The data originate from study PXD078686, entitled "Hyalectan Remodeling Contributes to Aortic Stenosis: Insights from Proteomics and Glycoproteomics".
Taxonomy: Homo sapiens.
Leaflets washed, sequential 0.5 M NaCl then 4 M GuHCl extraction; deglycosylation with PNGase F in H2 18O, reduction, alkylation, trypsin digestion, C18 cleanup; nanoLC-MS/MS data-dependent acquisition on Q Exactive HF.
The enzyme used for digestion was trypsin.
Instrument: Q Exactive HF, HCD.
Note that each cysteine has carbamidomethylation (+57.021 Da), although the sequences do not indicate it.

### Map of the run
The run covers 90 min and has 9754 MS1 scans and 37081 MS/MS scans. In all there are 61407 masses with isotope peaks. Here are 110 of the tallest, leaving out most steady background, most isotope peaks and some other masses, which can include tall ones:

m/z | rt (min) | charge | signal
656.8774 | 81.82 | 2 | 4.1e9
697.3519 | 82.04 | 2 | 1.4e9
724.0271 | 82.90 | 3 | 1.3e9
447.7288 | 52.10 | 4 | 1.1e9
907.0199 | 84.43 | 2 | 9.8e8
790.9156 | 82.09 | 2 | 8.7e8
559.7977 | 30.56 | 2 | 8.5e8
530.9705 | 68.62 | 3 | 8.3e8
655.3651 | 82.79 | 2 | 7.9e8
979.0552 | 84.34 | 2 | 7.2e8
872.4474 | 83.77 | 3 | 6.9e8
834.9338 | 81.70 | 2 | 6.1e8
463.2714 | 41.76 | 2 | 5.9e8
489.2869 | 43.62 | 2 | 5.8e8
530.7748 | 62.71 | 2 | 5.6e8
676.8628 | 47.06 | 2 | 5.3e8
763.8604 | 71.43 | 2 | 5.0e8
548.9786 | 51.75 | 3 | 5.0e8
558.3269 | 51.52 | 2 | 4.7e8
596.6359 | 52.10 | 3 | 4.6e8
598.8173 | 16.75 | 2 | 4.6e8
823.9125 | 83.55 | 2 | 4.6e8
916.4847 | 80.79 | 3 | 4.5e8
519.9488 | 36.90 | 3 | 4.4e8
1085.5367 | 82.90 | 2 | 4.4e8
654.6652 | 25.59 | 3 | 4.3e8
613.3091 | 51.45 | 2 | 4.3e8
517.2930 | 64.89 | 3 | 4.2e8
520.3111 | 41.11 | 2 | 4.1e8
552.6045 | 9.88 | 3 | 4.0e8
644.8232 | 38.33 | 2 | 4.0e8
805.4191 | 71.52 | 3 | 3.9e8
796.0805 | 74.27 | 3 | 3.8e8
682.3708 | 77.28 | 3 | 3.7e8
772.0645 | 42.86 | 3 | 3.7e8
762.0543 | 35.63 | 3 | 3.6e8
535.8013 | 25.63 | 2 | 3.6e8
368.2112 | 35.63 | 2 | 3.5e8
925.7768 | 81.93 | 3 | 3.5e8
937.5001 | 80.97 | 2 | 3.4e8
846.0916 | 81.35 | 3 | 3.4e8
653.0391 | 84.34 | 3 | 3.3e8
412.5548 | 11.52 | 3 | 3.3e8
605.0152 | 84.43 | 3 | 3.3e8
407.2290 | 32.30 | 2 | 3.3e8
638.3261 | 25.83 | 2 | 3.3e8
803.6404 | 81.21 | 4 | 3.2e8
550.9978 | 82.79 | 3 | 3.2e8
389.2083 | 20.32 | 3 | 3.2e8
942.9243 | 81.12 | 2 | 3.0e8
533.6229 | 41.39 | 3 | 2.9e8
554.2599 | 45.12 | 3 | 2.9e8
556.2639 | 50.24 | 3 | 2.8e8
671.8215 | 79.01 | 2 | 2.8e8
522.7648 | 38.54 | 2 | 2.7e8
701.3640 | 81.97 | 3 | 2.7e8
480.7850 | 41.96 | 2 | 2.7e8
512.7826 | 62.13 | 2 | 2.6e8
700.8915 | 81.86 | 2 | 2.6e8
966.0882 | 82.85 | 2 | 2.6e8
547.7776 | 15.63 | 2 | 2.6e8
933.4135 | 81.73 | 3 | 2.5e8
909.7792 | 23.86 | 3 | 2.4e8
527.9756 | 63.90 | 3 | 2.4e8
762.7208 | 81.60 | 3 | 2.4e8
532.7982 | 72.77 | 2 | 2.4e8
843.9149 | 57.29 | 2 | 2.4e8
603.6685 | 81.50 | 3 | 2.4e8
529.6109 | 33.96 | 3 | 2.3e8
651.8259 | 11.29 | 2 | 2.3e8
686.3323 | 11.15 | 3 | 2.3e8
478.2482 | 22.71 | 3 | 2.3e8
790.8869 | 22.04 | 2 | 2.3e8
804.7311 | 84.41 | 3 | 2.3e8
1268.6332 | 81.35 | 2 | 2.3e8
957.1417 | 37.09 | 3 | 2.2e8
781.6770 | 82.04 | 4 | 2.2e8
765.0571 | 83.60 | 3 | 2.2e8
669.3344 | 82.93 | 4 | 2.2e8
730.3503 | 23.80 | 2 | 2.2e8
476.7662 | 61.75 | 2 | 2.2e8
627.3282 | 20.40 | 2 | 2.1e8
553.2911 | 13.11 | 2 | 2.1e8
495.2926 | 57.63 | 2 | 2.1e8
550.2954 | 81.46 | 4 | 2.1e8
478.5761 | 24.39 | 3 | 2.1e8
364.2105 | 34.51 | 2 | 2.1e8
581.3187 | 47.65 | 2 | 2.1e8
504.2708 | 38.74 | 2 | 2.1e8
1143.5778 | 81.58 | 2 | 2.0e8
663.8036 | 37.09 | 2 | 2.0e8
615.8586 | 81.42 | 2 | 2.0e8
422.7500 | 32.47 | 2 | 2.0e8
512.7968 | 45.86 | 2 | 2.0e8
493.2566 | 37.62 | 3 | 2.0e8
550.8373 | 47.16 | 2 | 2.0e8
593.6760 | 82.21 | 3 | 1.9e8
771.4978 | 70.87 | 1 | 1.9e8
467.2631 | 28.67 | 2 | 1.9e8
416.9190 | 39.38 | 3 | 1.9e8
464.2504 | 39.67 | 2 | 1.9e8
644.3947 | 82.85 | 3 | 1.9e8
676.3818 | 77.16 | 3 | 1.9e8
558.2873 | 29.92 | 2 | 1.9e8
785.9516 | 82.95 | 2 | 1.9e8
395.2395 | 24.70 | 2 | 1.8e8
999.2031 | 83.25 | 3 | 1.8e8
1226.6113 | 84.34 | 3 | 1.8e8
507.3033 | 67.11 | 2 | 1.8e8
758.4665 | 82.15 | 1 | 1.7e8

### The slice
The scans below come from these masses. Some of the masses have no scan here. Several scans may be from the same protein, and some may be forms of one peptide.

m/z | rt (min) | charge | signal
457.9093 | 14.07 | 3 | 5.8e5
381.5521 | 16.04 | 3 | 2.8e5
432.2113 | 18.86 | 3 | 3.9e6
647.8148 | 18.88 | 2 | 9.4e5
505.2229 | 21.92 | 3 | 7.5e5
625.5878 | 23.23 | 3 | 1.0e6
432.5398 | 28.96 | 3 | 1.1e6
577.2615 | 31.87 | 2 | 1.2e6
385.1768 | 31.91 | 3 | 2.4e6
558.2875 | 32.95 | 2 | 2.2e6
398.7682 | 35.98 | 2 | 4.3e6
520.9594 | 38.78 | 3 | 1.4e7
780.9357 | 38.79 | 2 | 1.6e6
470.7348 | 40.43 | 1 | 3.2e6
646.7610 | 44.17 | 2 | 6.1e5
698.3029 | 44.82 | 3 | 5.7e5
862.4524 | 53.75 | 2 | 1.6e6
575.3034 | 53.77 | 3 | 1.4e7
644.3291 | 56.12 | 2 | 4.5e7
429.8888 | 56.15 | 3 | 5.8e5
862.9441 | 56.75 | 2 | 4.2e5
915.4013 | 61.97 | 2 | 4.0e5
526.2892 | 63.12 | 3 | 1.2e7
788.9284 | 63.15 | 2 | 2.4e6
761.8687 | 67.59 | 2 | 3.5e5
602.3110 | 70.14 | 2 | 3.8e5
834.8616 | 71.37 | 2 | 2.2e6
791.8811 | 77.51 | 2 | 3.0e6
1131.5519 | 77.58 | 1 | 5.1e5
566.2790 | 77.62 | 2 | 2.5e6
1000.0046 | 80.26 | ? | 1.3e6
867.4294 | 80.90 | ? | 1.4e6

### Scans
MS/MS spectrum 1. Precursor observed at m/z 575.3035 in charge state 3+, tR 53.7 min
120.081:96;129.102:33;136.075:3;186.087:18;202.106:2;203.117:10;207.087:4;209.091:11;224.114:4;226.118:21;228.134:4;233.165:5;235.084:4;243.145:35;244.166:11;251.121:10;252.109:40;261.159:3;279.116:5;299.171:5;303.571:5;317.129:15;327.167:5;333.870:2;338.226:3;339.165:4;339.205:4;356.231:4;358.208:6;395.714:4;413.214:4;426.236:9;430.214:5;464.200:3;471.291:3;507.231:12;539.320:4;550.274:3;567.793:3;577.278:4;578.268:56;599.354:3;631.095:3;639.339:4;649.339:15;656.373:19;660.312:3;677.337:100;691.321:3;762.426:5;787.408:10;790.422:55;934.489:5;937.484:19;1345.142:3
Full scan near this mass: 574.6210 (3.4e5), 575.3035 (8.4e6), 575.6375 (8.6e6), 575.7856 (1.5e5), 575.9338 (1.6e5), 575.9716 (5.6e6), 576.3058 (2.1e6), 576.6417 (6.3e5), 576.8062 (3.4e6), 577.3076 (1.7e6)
Peptide: HNPTGAVLFMGQINKP, high, 99%
Ion assignments: 120.081 = imm. F | 186.087 = internal-GQ | 224.114 = a2 | 228.134 = internal-IN | 233.165 = internal-LF-CO | 235.084 = b2-NH3 | 243.145 = internal-NK | 244.166 = y2 | 251.121 = internal-FM-CO | 252.109 = b2 | 261.159 = internal-LF | 279.116 = internal-FM | 299.171 = internal-GQI | 317.129 = internal-MGQ | 327.167 = internal-PTGA | 356.231 = internal-INK | 358.208 = y3 | 395.714 = b8(2+) | 413.214 = internal-GQIN | 426.236 = internal-PTGAV | 430.214 = internal-MGQI | 471.291 = y4 | 507.231 = b5 | 539.320 = internal-PTGAVL | 550.274 = a6 | 578.268 = b6 | 599.354 = y5 | 639.339 = y6-NH3 | 649.339 = a7 | 656.373 = y6 | 660.312 = b7-NH3 | 677.337 = b7 | 762.426 = a8 | 787.408 = y7 | 790.422 = b8 | 934.489 = y8 | 937.484 = b9

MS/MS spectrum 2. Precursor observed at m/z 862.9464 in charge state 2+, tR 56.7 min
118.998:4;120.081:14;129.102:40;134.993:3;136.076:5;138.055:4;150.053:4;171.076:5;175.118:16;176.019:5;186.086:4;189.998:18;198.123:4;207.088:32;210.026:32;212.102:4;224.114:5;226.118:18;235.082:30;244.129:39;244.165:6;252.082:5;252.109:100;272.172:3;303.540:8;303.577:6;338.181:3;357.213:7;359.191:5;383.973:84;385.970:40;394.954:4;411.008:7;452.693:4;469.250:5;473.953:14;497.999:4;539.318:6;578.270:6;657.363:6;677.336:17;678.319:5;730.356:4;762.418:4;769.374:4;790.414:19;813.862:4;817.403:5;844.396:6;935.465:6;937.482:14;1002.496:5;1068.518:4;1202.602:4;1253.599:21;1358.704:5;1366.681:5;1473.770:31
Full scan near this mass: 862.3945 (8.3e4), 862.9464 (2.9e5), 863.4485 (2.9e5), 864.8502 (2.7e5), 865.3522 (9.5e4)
Relative to scan 1, this peptide measures about 0.99 Da heavier. Shared peaks include that scan's b2, b6, b7, b8, b9 and y2. Moved by the same mass: that scan's y3 to 359.191, y6 to 657.363, y8 to 935.465.
Peptide: HNPTGAVLFMGQIN[Deamidated]KP, high, 98%
Ion assignments: 120.081 = imm. F | 224.114 = a2 | 235.082 = b2-NH3 | 244.165 = y2 | 252.109 = b2 | 357.213 = internal-IN[Deamidated]K | 359.191 = y3 | 469.250 = b9(2+) | 539.318 = internal-PTGAVL | 578.270 = b6 | 657.363 = y6 | 677.336 = b7 | 762.418 = a8 | 790.414 = b8 | 935.465 = y8 | 937.482 = b9 | 1068.518 = b10 | 1253.599 = b12 | 1358.704 = y13-H2O | 1366.681 = b13 | 1473.770 = y14

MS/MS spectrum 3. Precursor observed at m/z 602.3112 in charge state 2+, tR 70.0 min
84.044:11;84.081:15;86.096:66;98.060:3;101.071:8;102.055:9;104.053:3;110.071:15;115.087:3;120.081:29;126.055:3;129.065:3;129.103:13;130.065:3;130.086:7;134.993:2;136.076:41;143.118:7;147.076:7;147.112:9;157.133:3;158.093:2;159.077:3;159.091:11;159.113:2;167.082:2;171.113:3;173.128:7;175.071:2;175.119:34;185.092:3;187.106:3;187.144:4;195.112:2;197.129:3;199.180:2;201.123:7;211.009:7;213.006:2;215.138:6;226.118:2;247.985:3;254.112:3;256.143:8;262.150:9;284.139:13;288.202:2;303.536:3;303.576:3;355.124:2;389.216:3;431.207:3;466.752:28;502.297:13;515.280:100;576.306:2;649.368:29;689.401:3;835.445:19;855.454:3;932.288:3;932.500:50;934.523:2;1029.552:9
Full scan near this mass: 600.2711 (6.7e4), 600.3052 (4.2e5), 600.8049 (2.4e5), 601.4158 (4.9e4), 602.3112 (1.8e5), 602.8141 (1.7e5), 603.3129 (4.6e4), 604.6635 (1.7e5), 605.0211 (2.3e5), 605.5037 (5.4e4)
Peptide: SSPPWFIVDR, high, 99%
Ion assignments: 86.096 = imm. L/I | 120.081 = imm. F | 147.076 = a2 | 158.093 = y1-NH3 | 159.091 = imm. W | 167.082 = internal-SP-H2O | 175.071 = b2 | 175.119 = y1 | 185.092 = internal-SP | 195.112 = internal-PP | 254.112 = b3-H2O | 256.143 = internal-PW-CO | 284.139 = internal-PW | 389.216 = y3 | 431.207 = internal-PWF | 466.752 = y7(2+) | 502.297 = y4 | 515.280 = y8(2+) | 649.368 = y5 | 835.445 = y6 | 932.500 = y7 | 1029.552 = y8

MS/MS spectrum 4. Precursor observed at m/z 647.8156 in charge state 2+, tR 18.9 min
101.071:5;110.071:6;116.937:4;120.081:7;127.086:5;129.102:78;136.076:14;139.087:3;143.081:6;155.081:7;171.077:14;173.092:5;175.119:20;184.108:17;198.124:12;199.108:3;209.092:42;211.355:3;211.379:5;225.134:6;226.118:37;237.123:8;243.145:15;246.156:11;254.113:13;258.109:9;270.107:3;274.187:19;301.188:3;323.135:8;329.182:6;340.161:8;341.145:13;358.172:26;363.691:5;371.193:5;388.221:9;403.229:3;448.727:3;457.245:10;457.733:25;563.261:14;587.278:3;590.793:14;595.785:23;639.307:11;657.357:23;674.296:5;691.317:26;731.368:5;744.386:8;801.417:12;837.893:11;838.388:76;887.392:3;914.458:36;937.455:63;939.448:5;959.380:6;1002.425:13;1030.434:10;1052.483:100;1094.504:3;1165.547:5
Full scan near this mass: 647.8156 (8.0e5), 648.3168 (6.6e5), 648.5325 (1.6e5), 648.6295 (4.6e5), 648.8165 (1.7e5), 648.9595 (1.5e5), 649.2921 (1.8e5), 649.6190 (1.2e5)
Peptide: NKDVFQCEVR, high, 99%
Ion assignments: 101.071 = imm. Q | 120.081 = imm. F | 175.119 = y1 | 225.134 = b2-H2O | 226.118 = b2-NH3 | 243.145 = b2 | 274.187 = y2 | 340.161 = b3-H2O | 341.145 = b3-NH3 | 358.172 = b3 | 403.229 = y3 | 457.245 = b4 | 563.261 = y4 | 587.278 = b5-NH3 | 590.793 = y9(2+) | 639.307 = p-NH3(2+) | 674.296 = y5-NH3 | 691.317 = y5 | 838.388 = y6 | 937.455 = y7 | 1052.483 = y8

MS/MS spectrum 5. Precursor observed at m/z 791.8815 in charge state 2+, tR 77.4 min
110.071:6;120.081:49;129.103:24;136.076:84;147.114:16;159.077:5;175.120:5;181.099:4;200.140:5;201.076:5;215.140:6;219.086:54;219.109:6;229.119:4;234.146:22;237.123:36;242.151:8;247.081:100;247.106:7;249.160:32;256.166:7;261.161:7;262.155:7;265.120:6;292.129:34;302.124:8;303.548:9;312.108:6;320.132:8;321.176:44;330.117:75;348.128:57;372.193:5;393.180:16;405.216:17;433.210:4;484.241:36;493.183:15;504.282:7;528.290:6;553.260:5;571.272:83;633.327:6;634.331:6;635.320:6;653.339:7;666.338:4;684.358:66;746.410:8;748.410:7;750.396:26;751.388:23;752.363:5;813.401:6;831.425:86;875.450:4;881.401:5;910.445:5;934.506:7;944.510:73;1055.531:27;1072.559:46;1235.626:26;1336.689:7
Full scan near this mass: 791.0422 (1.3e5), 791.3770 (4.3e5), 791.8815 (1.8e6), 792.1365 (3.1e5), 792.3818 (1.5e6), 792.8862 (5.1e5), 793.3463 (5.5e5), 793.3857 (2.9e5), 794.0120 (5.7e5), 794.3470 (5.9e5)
Peptide: N[Deamidated]ETYQLFLSYSSK picked at isotope +2, fairly high, 90%
Ion assignments: 120.081 = imm. F | 129.103 = y1-H2O | 136.076 = imm. Y | 147.114 = y1 | 234.146 = y2 | 237.123 = internal-TY-CO | 242.151 = internal-QL | 247.106 = internal-TY-H2O | 261.161 = internal-LF | 265.120 = internal-TY | 292.129 = internal-YQ | 321.176 = y3 | 393.180 = internal-TYQ | 405.216 = internal-YQL | 484.241 = y4 | 553.260 = y5-H2O | 571.272 = y5 | 666.338 = y6-H2O | 684.358 = y6 | 813.401 = y7-H2O | 831.425 = y7 | 944.510 = y8 | 1055.531 = y9-NH3 | 1072.559 = y9 | 1235.626 = y10 | 1336.689 = y11

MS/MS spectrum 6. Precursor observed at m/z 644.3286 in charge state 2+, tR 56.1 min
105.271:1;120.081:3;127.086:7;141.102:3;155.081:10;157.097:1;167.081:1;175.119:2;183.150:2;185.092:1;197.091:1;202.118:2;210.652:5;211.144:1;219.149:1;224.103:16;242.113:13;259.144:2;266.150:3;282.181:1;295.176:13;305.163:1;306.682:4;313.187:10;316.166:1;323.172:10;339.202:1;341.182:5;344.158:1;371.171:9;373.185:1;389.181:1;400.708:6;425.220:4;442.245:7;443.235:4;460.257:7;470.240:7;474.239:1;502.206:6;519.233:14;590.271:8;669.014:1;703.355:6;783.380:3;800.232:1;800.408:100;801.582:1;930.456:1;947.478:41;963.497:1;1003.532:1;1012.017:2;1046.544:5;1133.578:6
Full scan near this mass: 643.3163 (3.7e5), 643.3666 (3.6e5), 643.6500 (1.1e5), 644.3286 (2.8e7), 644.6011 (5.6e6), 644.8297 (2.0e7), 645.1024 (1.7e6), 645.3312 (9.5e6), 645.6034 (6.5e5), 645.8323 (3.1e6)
Peptide: GPSVFPLAPCSR, high, 99%
Ion assignments: 120.081 = imm. F | 127.086 = a2 | 155.081 = b2 | 157.097 = internal-PS-CO | 167.081 = internal-PS-H2O | 175.119 = y1 | 183.150 = internal-PL-CO | 185.092 = internal-PS | 211.144 = internal-PL | 224.103 = b3-H2O | 242.113 = b3 | 282.181 = internal-PLA | 313.187 = a4 | 323.172 = b4-H2O | 341.182 = b4 | 400.708 = y7(2+) | 470.240 = b5-H2O | 474.239 = y8(2+) | 502.206 = y4-NH3 | 519.233 = y4 | 590.271 = y5 | 703.355 = y6 | 783.380 = y7-NH3 | 800.408 = y7 | 930.456 = y8-NH3 | 947.478 = y8 | 1046.544 = y9 | 1133.578 = y10

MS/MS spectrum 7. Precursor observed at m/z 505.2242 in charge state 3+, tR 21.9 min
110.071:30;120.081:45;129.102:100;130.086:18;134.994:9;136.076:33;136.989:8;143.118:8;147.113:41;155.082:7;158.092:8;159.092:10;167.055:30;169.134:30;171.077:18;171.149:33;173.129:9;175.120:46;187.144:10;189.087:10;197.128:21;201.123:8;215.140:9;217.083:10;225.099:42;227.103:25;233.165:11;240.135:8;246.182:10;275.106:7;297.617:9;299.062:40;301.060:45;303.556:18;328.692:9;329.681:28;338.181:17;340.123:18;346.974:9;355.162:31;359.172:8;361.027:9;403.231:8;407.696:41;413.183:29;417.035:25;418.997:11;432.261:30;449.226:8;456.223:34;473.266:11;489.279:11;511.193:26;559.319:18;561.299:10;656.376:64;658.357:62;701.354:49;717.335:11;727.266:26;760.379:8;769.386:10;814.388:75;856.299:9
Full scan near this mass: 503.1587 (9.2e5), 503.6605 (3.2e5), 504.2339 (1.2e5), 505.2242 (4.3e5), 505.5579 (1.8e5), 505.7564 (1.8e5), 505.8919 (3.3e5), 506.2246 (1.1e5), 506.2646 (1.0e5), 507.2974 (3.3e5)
Peptide: SHDGNTDEPEWVK, high, 99%
Ion assignments: 110.071 = imm. H | 129.102 = y1-H2O | 130.086 = y1-NH3 | 147.113 = y1 | 159.092 = imm. W | 225.099 = b2 | 246.182 = y2 | 297.617 = b6-H2O(2+) | 329.681 = y5(2+) | 340.123 = b3 | 413.183 = internal-PEW | 432.261 = y3 | 511.193 = b5 | 561.299 = y4 | 658.357 = y5 | 727.266 = b7 | 769.386 = y6-H2O

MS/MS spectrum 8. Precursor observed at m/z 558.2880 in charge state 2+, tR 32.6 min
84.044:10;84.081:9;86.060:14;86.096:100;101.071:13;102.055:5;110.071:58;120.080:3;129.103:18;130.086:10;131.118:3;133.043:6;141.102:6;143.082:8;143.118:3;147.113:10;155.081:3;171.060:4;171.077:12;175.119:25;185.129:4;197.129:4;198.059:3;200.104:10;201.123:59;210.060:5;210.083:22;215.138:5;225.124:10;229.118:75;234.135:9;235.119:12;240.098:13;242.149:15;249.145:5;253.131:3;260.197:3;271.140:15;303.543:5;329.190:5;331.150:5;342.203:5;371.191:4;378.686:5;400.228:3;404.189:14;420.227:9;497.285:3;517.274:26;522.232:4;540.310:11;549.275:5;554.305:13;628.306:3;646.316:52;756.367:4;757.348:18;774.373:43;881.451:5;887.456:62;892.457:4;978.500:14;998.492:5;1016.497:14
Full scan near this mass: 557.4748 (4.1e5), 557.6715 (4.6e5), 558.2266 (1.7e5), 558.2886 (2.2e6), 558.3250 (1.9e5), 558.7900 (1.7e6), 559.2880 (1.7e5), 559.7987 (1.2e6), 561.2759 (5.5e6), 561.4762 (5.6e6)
Peptide: VELQELNDR, high, 99%
Ion assignments: 84.044 = imm. E-H2O | 86.096 = imm. L/I | 101.071 = imm. Q | 102.055 = imm. E | 175.119 = y1 | 201.123 = a2 | 229.118 = b2 | 242.149 = internal-LQ | 342.203 = b3 | 371.191 = internal-ELQ | 378.686 = y6-H2O(2+) | 404.189 = y3 | 517.274 = y4 | 628.306 = y5-H2O | 646.316 = y5 | 756.367 = y6-H2O | 757.348 = y6-NH3 | 774.373 = y6 | 887.456 = y7 | 998.492 = y8-H2O | 1016.497 = y8

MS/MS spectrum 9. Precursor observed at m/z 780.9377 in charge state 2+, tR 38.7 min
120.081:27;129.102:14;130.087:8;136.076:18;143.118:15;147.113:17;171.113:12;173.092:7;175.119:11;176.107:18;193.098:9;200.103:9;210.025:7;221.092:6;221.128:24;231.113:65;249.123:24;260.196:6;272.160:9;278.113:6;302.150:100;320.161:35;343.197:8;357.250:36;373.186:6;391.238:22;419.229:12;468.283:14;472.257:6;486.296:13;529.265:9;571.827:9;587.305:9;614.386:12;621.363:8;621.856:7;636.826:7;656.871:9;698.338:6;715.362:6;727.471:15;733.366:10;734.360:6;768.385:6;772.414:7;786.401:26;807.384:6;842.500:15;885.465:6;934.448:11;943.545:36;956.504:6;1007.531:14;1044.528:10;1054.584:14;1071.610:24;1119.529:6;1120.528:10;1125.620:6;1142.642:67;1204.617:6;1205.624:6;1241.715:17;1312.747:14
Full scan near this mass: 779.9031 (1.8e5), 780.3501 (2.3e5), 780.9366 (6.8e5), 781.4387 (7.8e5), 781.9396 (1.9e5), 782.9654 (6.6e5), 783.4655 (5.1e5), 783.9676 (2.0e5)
Peptide: FTAVAQTDLKEPLK, high, 99%
Ion assignments: 120.081 = imm. F | 129.102 = y1-H2O | 130.087 = y1-NH3 | 143.118 = internal-AV-CO | 147.113 = y1 | 171.113 = internal-AV | 173.092 = internal-TA | 200.103 = internal-AQ | 221.128 = a2 | 231.113 = b2-H2O | 249.123 = b2 | 260.196 = y2 | 272.160 = internal-TAV | 302.150 = b3-H2O | 320.161 = b3 | 343.197 = internal-TAVA | 357.250 = y3 | 419.229 = b4 | 468.283 = y4-H2O | 472.257 = b5-H2O | 486.296 = y4 | 571.827 = y10(2+) | 614.386 = y5 | 621.363 = y11(2+) | 656.871 = y12(2+) | 727.471 = y6 | 772.414 = p-NH3(2+) | 842.500 = y7 | 943.545 = y8 | 1054.584 = y9-NH3 | 1071.610 = y9 | 1125.620 = y10-NH3 | 1142.642 = y10 | 1204.617 = b11 | 1205.624 = b11 iso1 | 1241.715 = y11 | 1312.747 = y12

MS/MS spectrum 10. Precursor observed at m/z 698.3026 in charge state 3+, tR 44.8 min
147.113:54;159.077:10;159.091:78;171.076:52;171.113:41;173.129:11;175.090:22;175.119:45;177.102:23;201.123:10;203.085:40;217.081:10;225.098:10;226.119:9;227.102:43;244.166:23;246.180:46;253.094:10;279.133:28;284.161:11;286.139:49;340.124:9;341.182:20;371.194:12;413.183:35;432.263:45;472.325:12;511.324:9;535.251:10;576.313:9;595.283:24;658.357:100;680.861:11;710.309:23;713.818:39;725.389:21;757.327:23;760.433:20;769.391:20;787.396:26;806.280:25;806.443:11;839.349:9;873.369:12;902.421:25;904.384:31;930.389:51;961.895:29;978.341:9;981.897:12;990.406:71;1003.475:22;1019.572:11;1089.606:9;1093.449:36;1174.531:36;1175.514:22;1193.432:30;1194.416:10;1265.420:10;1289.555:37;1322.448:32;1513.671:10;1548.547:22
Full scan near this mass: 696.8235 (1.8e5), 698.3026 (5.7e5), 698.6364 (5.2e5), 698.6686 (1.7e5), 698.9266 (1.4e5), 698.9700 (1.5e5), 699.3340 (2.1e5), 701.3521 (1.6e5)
Against scan 7, the neutral mass is about 579.24 Da heavier. Recurring here: that scan's y1, y2, y3 and y5.
Peptide: IGDMYSHDGNTDEPEWVK, high, 99%
Ion assignments: 147.113 = y1 | 159.091 = imm. W | 171.113 = b2 | 217.081 = internal-TD | 225.098 = internal-SH | 227.102 = internal-EP | 246.180 = y2 | 253.094 = internal-HD | 286.139 = b3 | 340.124 = internal-SHD | 413.183 = internal-PEW | 432.263 = y3 | 658.357 = y5 | 713.818 = y12(2+) | 757.327 = y13(2+) | 769.391 = y6-H2O | 787.396 = y6 | 902.421 = y7 | 904.384 = y15(2+) | 961.895 = y16(2+) | 981.897 = y17-NH3(2+) | 990.406 = y17(2+) | 1003.475 = y8 | 1174.531 = y10 | 1289.555 = y11 | 1513.671 = y13

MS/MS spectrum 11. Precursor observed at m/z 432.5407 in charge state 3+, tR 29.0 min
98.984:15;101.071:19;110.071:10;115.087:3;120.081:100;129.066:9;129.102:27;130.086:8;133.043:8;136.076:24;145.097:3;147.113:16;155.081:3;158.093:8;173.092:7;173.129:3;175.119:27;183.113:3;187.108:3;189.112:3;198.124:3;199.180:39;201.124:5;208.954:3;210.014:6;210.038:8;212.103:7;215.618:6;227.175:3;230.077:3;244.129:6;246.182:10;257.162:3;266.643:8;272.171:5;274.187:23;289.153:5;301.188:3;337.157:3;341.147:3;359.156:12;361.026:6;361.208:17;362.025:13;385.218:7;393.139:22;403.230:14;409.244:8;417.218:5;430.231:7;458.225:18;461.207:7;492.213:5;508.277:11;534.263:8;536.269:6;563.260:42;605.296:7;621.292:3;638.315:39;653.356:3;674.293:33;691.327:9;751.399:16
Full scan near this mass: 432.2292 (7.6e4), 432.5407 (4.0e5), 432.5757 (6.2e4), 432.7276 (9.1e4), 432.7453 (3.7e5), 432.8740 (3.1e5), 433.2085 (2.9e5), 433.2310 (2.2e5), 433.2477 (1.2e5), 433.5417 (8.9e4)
Compared with scan 4, this peptide measures about 0.98 Da heavier. Shared peaks include scan 4's y1, y2, y3 and y4. Moved by the same mass: scan 4's b2 to 244.129, b3 to 359.156, b4 to 458.225.
Peptide: N[Deamidated]KDVFQCEVR, high, 99%
Ion assignments: 101.071 = imm. Q | 120.081 = imm. F | 133.043 = imm. C(cam) | 158.093 = y1-NH3 | 175.119 = y1 | 244.129 = b2 | 257.162 = y2-NH3 | 274.187 = y2 | 337.157 = y5-H2O(2+) | 341.147 = b3-H2O | 359.156 = b3 | 385.218 = y3-H2O | 403.230 = y3 | 430.231 = a4 | 458.225 = b4 | 563.260 = y4 | 605.296 = b5 | 674.293 = y5-NH3

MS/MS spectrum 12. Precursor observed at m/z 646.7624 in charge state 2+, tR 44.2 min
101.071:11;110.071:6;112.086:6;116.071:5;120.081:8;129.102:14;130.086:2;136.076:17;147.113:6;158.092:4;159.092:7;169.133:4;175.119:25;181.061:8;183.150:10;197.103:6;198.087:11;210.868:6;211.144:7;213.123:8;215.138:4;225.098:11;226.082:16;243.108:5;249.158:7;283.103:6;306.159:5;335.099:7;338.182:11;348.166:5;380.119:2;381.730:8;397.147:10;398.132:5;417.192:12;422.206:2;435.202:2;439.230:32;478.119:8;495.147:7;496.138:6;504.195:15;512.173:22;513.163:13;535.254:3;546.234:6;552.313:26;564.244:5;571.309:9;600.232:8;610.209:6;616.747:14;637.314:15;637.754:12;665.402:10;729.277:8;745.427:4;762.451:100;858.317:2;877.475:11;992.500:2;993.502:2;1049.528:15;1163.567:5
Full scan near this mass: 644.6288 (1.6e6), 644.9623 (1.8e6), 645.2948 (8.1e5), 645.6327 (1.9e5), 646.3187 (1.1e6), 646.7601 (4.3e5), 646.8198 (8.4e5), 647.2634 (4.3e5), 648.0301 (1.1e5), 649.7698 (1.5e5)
Peptide: LGDLYEEEMR + a calcium ion in place of two protons (+37.947 Da) (site open), medium, 65%
Ion assignments: 112.086 = imm. R-NH3 | 136.076 = imm. Y | 158.092 = y1-NH3 | 175.119 = y1 | 306.159 = y2 | 417.192 = y3-H2O | 435.202 = y3 | 546.234 = y4-H2O | 564.244 = y4 | 600.232 = b5 | 637.754 = p-H2O(2+) | 729.277 = b6 | 858.317 = b7

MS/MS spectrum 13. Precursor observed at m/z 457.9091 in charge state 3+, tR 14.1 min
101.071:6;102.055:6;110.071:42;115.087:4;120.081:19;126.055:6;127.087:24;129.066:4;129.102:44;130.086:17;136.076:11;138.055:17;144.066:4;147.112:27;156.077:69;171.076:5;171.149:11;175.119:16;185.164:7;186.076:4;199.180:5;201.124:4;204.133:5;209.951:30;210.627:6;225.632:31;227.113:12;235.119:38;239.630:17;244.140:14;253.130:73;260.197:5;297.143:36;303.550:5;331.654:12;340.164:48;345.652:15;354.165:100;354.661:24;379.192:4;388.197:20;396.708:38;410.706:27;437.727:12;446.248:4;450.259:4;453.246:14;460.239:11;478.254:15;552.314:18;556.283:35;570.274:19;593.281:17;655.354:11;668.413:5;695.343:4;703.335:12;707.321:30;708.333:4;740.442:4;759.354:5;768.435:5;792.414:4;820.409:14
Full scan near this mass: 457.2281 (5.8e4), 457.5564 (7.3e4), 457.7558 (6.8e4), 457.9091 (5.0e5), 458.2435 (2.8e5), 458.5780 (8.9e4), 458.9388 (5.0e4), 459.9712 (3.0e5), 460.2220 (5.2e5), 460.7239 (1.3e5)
Peptide: SRPHDNIVISPH, high, 99%
Ion assignments: 110.071 = imm. H | 156.077 = y1 | 201.124 = internal-IS | 227.113 = b2-NH3 | 235.119 = y2-H2O | 239.630 = b4(2+) | 244.140 = b2 | 253.130 = y2 | 297.143 = b5(2+) | 340.164 = y3 | 345.652 = b6-NH3(2+) | 354.165 = b6(2+) | 410.706 = b7(2+) | 450.259 = a4 | 453.246 = y4 | 460.239 = b8(2+) | 478.254 = b4 | 552.314 = y5 | 556.283 = y10-NH3(2+) | 593.281 = b5 | 707.321 = b6 | 792.414 = a7 | 820.409 = b7

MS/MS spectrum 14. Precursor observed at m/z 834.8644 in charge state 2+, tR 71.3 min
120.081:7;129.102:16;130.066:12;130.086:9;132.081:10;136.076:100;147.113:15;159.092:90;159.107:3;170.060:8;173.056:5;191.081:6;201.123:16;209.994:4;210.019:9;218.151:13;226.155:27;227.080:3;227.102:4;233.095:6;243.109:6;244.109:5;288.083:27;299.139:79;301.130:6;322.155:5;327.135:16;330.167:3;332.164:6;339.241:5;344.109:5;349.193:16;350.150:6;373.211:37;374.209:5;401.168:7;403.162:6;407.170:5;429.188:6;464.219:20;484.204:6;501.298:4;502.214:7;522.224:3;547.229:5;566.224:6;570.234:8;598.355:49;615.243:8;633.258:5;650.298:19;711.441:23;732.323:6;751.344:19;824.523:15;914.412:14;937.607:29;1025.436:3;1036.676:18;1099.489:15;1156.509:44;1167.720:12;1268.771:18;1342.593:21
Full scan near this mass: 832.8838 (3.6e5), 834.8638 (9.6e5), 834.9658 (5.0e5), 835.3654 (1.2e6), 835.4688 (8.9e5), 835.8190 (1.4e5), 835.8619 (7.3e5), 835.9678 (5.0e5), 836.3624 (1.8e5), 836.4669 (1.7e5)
Peptide: YYWGGQYTWDMAK, high, 99%
Ion assignments: 129.102 = y1-H2O | 130.086 = y1-NH3 | 136.076 = imm. Y | 147.113 = y1 | 159.092 = imm. W | 201.123 = y2-NH3 | 218.151 = y2 | 243.109 = internal-GGQ | 244.109 = internal-WG | 299.139 = a2 | 301.130 = internal-WGG | 322.155 = internal-YW-CO | 327.135 = b2 | 332.164 = y3-NH3 | 349.193 = y3 | 350.150 = internal-YW | 403.162 = internal-TWD | 407.170 = internal-YWG | 429.188 = internal-WGGQ | 464.219 = y4 | 566.224 = internal-YTWD | 570.234 = b4 | 650.298 = y5 | 751.344 = y6 | 914.412 = y7 | 1025.436 = y8-NH3 | 1099.489 = y9 | 1156.509 = y10 | 1342.593 = y11
Probable second peptide in the scan: GDDITMVLILPKPEK, 2+, precursor 834.97. Ions: 173.056 = b2 | 288.083 = b3 | 373.211 = y3 | 401.168 = b4 | 502.214 = b5 | 598.355 = y5 | 633.258 = b6 | 711.441 = y6 | 732.323 = b7 | 824.523 = y7 | 937.607 = y8 | 1036.676 = y9 | 1167.720 = y10 | 1268.771 = y11

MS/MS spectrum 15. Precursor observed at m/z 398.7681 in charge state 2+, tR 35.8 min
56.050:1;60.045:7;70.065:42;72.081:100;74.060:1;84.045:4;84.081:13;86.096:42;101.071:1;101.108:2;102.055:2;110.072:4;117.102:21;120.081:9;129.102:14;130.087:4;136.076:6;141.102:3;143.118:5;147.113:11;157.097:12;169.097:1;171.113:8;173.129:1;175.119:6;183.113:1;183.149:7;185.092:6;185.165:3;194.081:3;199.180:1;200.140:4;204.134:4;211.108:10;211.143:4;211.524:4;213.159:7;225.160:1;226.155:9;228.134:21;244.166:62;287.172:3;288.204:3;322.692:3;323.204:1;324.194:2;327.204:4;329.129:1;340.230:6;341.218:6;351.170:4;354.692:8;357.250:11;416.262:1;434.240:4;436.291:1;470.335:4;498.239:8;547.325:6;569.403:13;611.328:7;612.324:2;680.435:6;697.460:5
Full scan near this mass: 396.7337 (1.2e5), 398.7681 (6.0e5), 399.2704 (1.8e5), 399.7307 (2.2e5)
Peptide: VQVILPK, high, 99%
Ion assignments: 70.065 = imm. P | 72.081 = imm. V | 84.045 = imm. Q-NH3 | 84.081 = imm. K-NH3 | 86.096 = imm. L/I | 101.071 = imm. Q | 101.108 = imm. K | 129.102 = y1-H2O | 130.087 = y1-NH3 | 147.113 = y1 | 183.149 = internal-LP-CO | 185.165 = internal-VI-CO | 200.140 = a2 | 211.108 = b2-NH3 | 211.143 = internal-LP | 213.159 = internal-VI | 226.155 = y2-H2O | 228.134 = b2 | 244.166 = y2 | 327.204 = b3 | 341.218 = internal-QVI | 357.250 = y3 | 470.335 = y4 | 569.403 = y5 | 680.435 = y6-NH3 | 697.460 = y6

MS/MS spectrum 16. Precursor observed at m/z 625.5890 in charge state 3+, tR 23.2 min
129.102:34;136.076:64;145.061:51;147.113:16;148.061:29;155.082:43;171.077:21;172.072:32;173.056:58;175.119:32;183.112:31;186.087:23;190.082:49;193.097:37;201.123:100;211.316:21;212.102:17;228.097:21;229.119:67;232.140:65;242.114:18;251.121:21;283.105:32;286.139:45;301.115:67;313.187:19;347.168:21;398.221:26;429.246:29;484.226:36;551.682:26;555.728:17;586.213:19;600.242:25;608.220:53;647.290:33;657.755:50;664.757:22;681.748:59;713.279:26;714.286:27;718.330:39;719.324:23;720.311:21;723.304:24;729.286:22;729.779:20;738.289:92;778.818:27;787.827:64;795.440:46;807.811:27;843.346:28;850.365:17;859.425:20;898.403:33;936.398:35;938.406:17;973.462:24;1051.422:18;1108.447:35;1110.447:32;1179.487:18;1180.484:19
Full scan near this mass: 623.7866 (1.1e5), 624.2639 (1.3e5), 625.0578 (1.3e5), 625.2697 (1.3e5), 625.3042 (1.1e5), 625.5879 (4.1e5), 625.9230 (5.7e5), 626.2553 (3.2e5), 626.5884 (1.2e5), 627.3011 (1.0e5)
Peptide: DGQVINETSQHHDDLE plus a potassium ion in place of a proton (+37.956 Da), site not determined, low, 40%
Ion assignments: 145.061 = a2 | 148.061 = y1 | 173.056 = b2 | 283.105 = b3-H2O | 301.115 = b3 | 681.748 = y11(2+) | 729.286 = y12-H2O(2+) | 729.779 = y12-NH3(2+) | 738.289 = y12(2+) | 778.818 = y13-H2O(2+) | 787.827 = y13(2+) | 807.811 = b14(2+) | 843.346 = y14-NH3(2+) | 1110.447 = b10

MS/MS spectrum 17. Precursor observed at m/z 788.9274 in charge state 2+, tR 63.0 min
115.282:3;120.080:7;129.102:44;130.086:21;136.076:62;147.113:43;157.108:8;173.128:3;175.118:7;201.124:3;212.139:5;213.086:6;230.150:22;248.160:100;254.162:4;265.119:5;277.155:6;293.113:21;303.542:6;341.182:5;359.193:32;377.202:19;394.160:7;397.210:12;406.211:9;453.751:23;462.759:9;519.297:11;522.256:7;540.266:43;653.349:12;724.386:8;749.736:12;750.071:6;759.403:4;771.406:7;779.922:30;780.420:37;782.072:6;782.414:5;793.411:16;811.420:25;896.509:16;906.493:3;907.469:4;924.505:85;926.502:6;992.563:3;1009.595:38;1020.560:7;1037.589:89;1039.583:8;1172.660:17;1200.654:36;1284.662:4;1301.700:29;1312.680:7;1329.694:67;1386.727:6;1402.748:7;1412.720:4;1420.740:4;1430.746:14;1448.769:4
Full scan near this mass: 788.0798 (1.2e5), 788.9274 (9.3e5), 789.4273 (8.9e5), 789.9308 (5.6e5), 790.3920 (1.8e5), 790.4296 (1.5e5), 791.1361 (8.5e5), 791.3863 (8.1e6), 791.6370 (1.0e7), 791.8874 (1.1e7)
Peptide: RPWNVASLIYETK, high, 99%
Ion assignments: 129.102 = y1-H2O | 130.086 = y1-NH3 | 136.076 = imm. Y | 147.113 = y1 | 173.128 = internal-SL-CO | 201.124 = internal-SL | 230.150 = y2-H2O | 248.160 = y2 | 254.162 = b2 | 265.119 = internal-YE-CO | 277.155 = internal-IY | 293.113 = internal-YE | 359.193 = y3-H2O | 377.202 = y3 | 394.160 = internal-YET | 397.210 = b7-H2O(2+) | 406.211 = b7(2+) | 453.751 = b8-H2O(2+) | 462.759 = b8(2+) | 519.297 = b9(2+) | 522.256 = y4-H2O | 540.266 = y4 | 653.349 = b5 | 724.386 = b6 | 779.922 = p-H2O(2+) | 780.420 = p-NH3(2+) | 793.411 = b7-H2O | 811.420 = b7 | 896.509 = a8 | 906.493 = b8-H2O | 907.469 = b8-NH3 | 924.505 = b8 | 1009.595 = a9 | 1020.560 = b9-NH3 | 1037.589 = b9 | 1172.660 = a10 | 1200.654 = b10 | 1301.700 = a11 | 1312.680 = b11-NH3 | 1329.694 = b11 | 1402.748 = y12-H2O | 1412.720 = b12-H2O | 1420.740 = y12 | 1430.746 = b12

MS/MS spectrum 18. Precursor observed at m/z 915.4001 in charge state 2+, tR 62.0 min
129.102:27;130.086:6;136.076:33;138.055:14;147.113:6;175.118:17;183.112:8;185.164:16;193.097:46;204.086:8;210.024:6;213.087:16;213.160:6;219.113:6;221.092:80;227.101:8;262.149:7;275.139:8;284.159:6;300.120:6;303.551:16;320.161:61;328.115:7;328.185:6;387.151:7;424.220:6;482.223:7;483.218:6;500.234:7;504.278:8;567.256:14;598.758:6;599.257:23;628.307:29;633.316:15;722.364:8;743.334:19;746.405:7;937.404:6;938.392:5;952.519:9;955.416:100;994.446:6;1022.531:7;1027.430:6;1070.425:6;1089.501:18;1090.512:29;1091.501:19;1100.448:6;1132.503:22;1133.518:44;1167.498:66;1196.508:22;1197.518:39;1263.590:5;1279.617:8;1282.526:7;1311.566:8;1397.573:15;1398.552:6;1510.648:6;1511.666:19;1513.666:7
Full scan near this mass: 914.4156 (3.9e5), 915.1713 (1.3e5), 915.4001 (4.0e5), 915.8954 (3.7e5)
Peptide: GYVLDDPDPDDGFNYK, high, 99%
Ion assignments: 129.102 = y1-H2O | 130.086 = y1-NH3 | 136.076 = imm. Y | 147.113 = y1 | 185.164 = internal-VL-CO | 193.097 = a2 | 213.087 = internal-DP | 213.160 = internal-VL | 221.092 = b2 | 320.161 = b3 | 328.115 = internal-DDP | 328.185 = internal-VLD | 424.220 = y3 | 628.307 = y5 | 743.334 = y6 | 937.404 = y8-H2O | 938.392 = y8-NH3 | 955.416 = y8 | 1167.498 = y10 | 1282.526 = y11 | 1510.648 = y13

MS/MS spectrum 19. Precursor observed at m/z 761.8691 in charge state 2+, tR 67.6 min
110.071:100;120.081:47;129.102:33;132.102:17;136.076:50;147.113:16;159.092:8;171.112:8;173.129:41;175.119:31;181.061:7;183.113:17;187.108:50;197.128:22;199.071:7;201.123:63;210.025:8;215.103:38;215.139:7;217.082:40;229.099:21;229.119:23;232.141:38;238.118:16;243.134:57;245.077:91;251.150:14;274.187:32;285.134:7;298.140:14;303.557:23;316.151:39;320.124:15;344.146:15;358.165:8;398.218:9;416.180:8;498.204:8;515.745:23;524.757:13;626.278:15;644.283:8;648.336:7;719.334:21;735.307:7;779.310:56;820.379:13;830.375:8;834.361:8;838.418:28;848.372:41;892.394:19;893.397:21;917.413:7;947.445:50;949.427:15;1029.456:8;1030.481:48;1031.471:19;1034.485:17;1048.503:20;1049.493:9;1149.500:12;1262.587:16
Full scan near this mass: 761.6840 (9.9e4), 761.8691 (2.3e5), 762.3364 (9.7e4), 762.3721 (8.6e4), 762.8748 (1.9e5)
Peptide: IDGDKDGFVTVDEL, high, 99%
Ion assignments: 120.081 = imm. F | 132.102 = y1 | 201.123 = a2 | 229.119 = b2 | 243.134 = y2-H2O | 298.140 = internal-TVD-H2O | 316.151 = internal-TVD | 320.124 = internal-DGF | 344.146 = internal-VDE | 358.165 = y3-H2O | 416.180 = b8-NH3(2+) | 515.745 = b10-H2O(2+) | 524.757 = b10(2+) | 626.278 = b6-H2O | 644.283 = b6 | 820.379 = a8 | 830.375 = b8-H2O | 848.372 = b8 | 947.445 = b9 | 1030.481 = b10-H2O | 1031.471 = b10-NH3 | 1048.503 = b10 | 1262.587 = b12

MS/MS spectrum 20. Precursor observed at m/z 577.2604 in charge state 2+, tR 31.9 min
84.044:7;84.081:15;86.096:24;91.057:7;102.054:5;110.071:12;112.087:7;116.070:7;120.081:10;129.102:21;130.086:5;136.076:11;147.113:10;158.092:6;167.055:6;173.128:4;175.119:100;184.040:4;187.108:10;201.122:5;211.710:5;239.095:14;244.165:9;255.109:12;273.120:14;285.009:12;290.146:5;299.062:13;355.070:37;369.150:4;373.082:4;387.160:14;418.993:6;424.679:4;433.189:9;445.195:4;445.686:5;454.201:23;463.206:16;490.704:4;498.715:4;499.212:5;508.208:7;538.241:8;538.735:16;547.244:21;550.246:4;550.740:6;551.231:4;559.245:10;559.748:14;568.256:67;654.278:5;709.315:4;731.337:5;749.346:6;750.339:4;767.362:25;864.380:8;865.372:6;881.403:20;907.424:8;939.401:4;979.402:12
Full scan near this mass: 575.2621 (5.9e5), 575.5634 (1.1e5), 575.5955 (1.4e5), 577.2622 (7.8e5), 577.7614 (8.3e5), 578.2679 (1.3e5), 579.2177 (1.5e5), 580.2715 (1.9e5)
Peptide: VELQELNDR + a calcium ion in place of two protons (+37.947 Da) (site open), fairly high, 85%
Ion assignments: 84.044 = imm. E-H2O | 86.096 = imm. L/I | 102.054 = imm. E | 112.087 = imm. R-NH3 | 158.092 = y1-NH3 | 175.119 = y1 | 273.120 = y2-NH3 | 290.146 = y2 | 387.160 = y3-NH3 | 508.208 = b4 | 568.256 = p-H2O(2+) | 750.339 = b6 | 864.380 = b7 | 979.402 = b8

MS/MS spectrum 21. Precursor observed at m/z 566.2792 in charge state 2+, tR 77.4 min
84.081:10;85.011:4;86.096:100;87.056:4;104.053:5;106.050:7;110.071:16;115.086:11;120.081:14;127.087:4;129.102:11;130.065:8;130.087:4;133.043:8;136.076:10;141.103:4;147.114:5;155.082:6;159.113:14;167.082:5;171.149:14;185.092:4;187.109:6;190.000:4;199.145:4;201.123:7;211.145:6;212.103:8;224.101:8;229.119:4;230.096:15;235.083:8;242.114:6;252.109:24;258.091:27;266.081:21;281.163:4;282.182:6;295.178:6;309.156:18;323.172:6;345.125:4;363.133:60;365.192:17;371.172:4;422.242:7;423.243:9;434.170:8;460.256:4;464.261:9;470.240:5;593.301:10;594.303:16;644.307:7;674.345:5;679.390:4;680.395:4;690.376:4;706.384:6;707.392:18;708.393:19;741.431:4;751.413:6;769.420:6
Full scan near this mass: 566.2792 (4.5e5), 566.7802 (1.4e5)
Compared with scan 6, this peptide measures about 156.10 Da lighter. The peaks in common include scan 6's b2 and b3. Shifted by that mass: scan 6's y4 to 363.133 (y3 here), y5 to 434.170 (y4 here), y7 to 644.307 (y6 here).
Peptide: GPSVFPLAPCS, high, 99%
Ion assignments: 86.096 = imm. L/I | 106.050 = y1 | 120.081 = imm. F | 127.087 = a2 | 133.043 = imm. C(cam) | 155.082 = b2 | 224.101 = b3-H2O | 242.114 = b3 | 266.081 = y2 | 282.182 = internal-PLA | 323.172 = b4-H2O | 345.125 = y3-H2O | 363.133 = y3 | 434.170 = y4 | 470.240 = b5-H2O | 644.307 = y6 | 741.431 = a8 | 751.413 = b8-H2O | 769.420 = b8

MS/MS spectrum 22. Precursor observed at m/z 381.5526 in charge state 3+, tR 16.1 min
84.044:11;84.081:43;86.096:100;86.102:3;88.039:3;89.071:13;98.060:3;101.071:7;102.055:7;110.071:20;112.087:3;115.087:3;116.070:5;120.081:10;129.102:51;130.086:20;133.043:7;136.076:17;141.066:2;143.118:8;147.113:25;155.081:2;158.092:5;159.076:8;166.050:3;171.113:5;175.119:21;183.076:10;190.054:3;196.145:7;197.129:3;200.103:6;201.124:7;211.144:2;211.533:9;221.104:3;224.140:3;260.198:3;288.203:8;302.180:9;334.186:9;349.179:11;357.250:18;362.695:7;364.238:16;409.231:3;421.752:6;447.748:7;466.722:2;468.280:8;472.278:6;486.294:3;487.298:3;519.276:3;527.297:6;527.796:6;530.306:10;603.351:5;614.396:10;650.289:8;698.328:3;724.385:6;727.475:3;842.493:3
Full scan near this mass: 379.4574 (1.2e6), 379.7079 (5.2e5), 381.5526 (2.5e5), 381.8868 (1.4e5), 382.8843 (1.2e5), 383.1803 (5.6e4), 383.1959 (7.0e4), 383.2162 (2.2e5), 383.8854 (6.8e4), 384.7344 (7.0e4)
Relative to scan 9, this peptide measures about 418.22 Da lighter. The peaks in common include scan 9's y1, y2, y3, y4, y5, y6 and y7.
Peptide: AQTDLKEPLK, high, 99%
Ion assignments: 84.044 = imm. E-H2O | 84.081 = imm. K-NH3 | 86.096 = imm. L/I | 88.039 = imm. D | 101.071 = imm. Q | 102.055 = imm. E | 129.102 = y1-H2O | 130.086 = y1-NH3 | 147.113 = y1 | 183.076 = b2-NH3 | 200.103 = b2 | 260.198 = y2 | 357.250 = y3 | 364.238 = y6(2+) | 421.752 = y7(2+) | 468.280 = y4-H2O | 472.278 = y8(2+) | 486.294 = y4 | 527.297 = y9-H2O(2+) | 527.796 = y9-NH3(2+) | 614.396 = y5 | 727.475 = y6 | 842.493 = y7

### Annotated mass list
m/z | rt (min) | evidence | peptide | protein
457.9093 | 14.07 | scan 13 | SRPHDNIVISPH | SERPINE2
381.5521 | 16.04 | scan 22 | AQTDLKEPLK | SERPINE2
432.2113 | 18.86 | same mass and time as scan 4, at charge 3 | NKDVFQCEVR | SERPINE2
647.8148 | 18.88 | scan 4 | NKDVFQCEVR | SERPINE2
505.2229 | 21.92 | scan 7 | SHDGNTDEPEWVK | CALU
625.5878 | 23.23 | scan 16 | DGQVINETSQHHDDLE with a potassium ion in place of a proton (+37.956 Da); the site is not settled (only a guess) | VIM, if the peptide is right
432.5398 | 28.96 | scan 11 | N[Deamidated]KDVFQCEVR | SERPINE2
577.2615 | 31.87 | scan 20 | VELQELNDR and a calcium ion in place of two protons (+37.947 Da), position not fixed by the fragments | VIM (or a close relative)
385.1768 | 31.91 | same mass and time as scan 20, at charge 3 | VELQELNDR with a calcium ion in place of two protons (+37.947 Da) (unlocalised) | VIM (or a close relative)
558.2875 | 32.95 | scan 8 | VELQELNDR | VIM (or a close relative)
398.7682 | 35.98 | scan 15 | VQVILPK | SERPINE2
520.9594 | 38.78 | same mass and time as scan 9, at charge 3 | FTAVAQTDLKEPLK | SERPINE2
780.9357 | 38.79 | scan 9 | FTAVAQTDLKEPLK | SERPINE2
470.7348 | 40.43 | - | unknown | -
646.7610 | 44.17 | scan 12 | LGDLYEEEMR plus a calcium ion in place of two protons (+37.947 Da), site not determined (uncertain) | VIM, if the peptide is right
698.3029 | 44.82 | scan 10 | IGDMYSHDGNTDEPEWVK | CALU
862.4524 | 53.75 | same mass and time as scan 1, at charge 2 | HNPTGAVLFMGQINKP | SERPINE2
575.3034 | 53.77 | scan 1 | HNPTGAVLFMGQINKP | SERPINE2
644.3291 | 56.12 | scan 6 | GPSVFPLAPCSR | IGHG2 (or a close relative)
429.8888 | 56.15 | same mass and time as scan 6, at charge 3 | GPSVFPLAPCSR | IGHG2 (or a close relative)
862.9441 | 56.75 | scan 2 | HNPTGAVLFMGQIN[Deamidated]KP | SERPINE2
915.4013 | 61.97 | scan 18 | GYVLDDPDPDDGFNYK | CALU
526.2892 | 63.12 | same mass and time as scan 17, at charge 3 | RPWNVASLIYETK | C9
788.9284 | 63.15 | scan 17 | RPWNVASLIYETK | C9
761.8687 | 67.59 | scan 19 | IDGDKDGFVTVDEL | CALU
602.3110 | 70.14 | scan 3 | SSPPWFIVDR | SERPINE2
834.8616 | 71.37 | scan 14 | YYWGGQYTWDMAK | FGB
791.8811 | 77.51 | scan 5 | N[Deamidated]ETYQLFLSYSSK picked at isotope +2 | C9
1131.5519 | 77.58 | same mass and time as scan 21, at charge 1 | GPSVFPLAPCS | IGHG2 (or a close relative)
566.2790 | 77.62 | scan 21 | GPSVFPLAPCS | IGHG2 (or a close relative)
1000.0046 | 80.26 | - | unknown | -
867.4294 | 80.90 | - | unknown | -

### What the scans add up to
- Scans 1, 2, 3, 4, 9, 11, 13, 15 and 22: 7 peptides of Glia-derived nexin (SERPINE2, P07093). These scans cover residues 45-56, 130-139, 289-309, 366-375 and 383-398 of its 398 residues.
- Scans 5 and 17: 2 peptides of Complement component C9 (C9, P02748). These scans cover residues 195-207 and 277-289 of its 559 residues.
- Scans 6 and 21: 2 peptides of Immunoglobulin heavy constant gamma 2 (IGHG2, P01859). These scans cover residues 5-16 of its 395 residues. Each could also come from a close relative.
- Scans 7, 10, 18 and 19: 4 peptides of Calumenin (CALU, O43852). These scans cover residues 80-93, 135-150 and 214-231 of its 315 residues.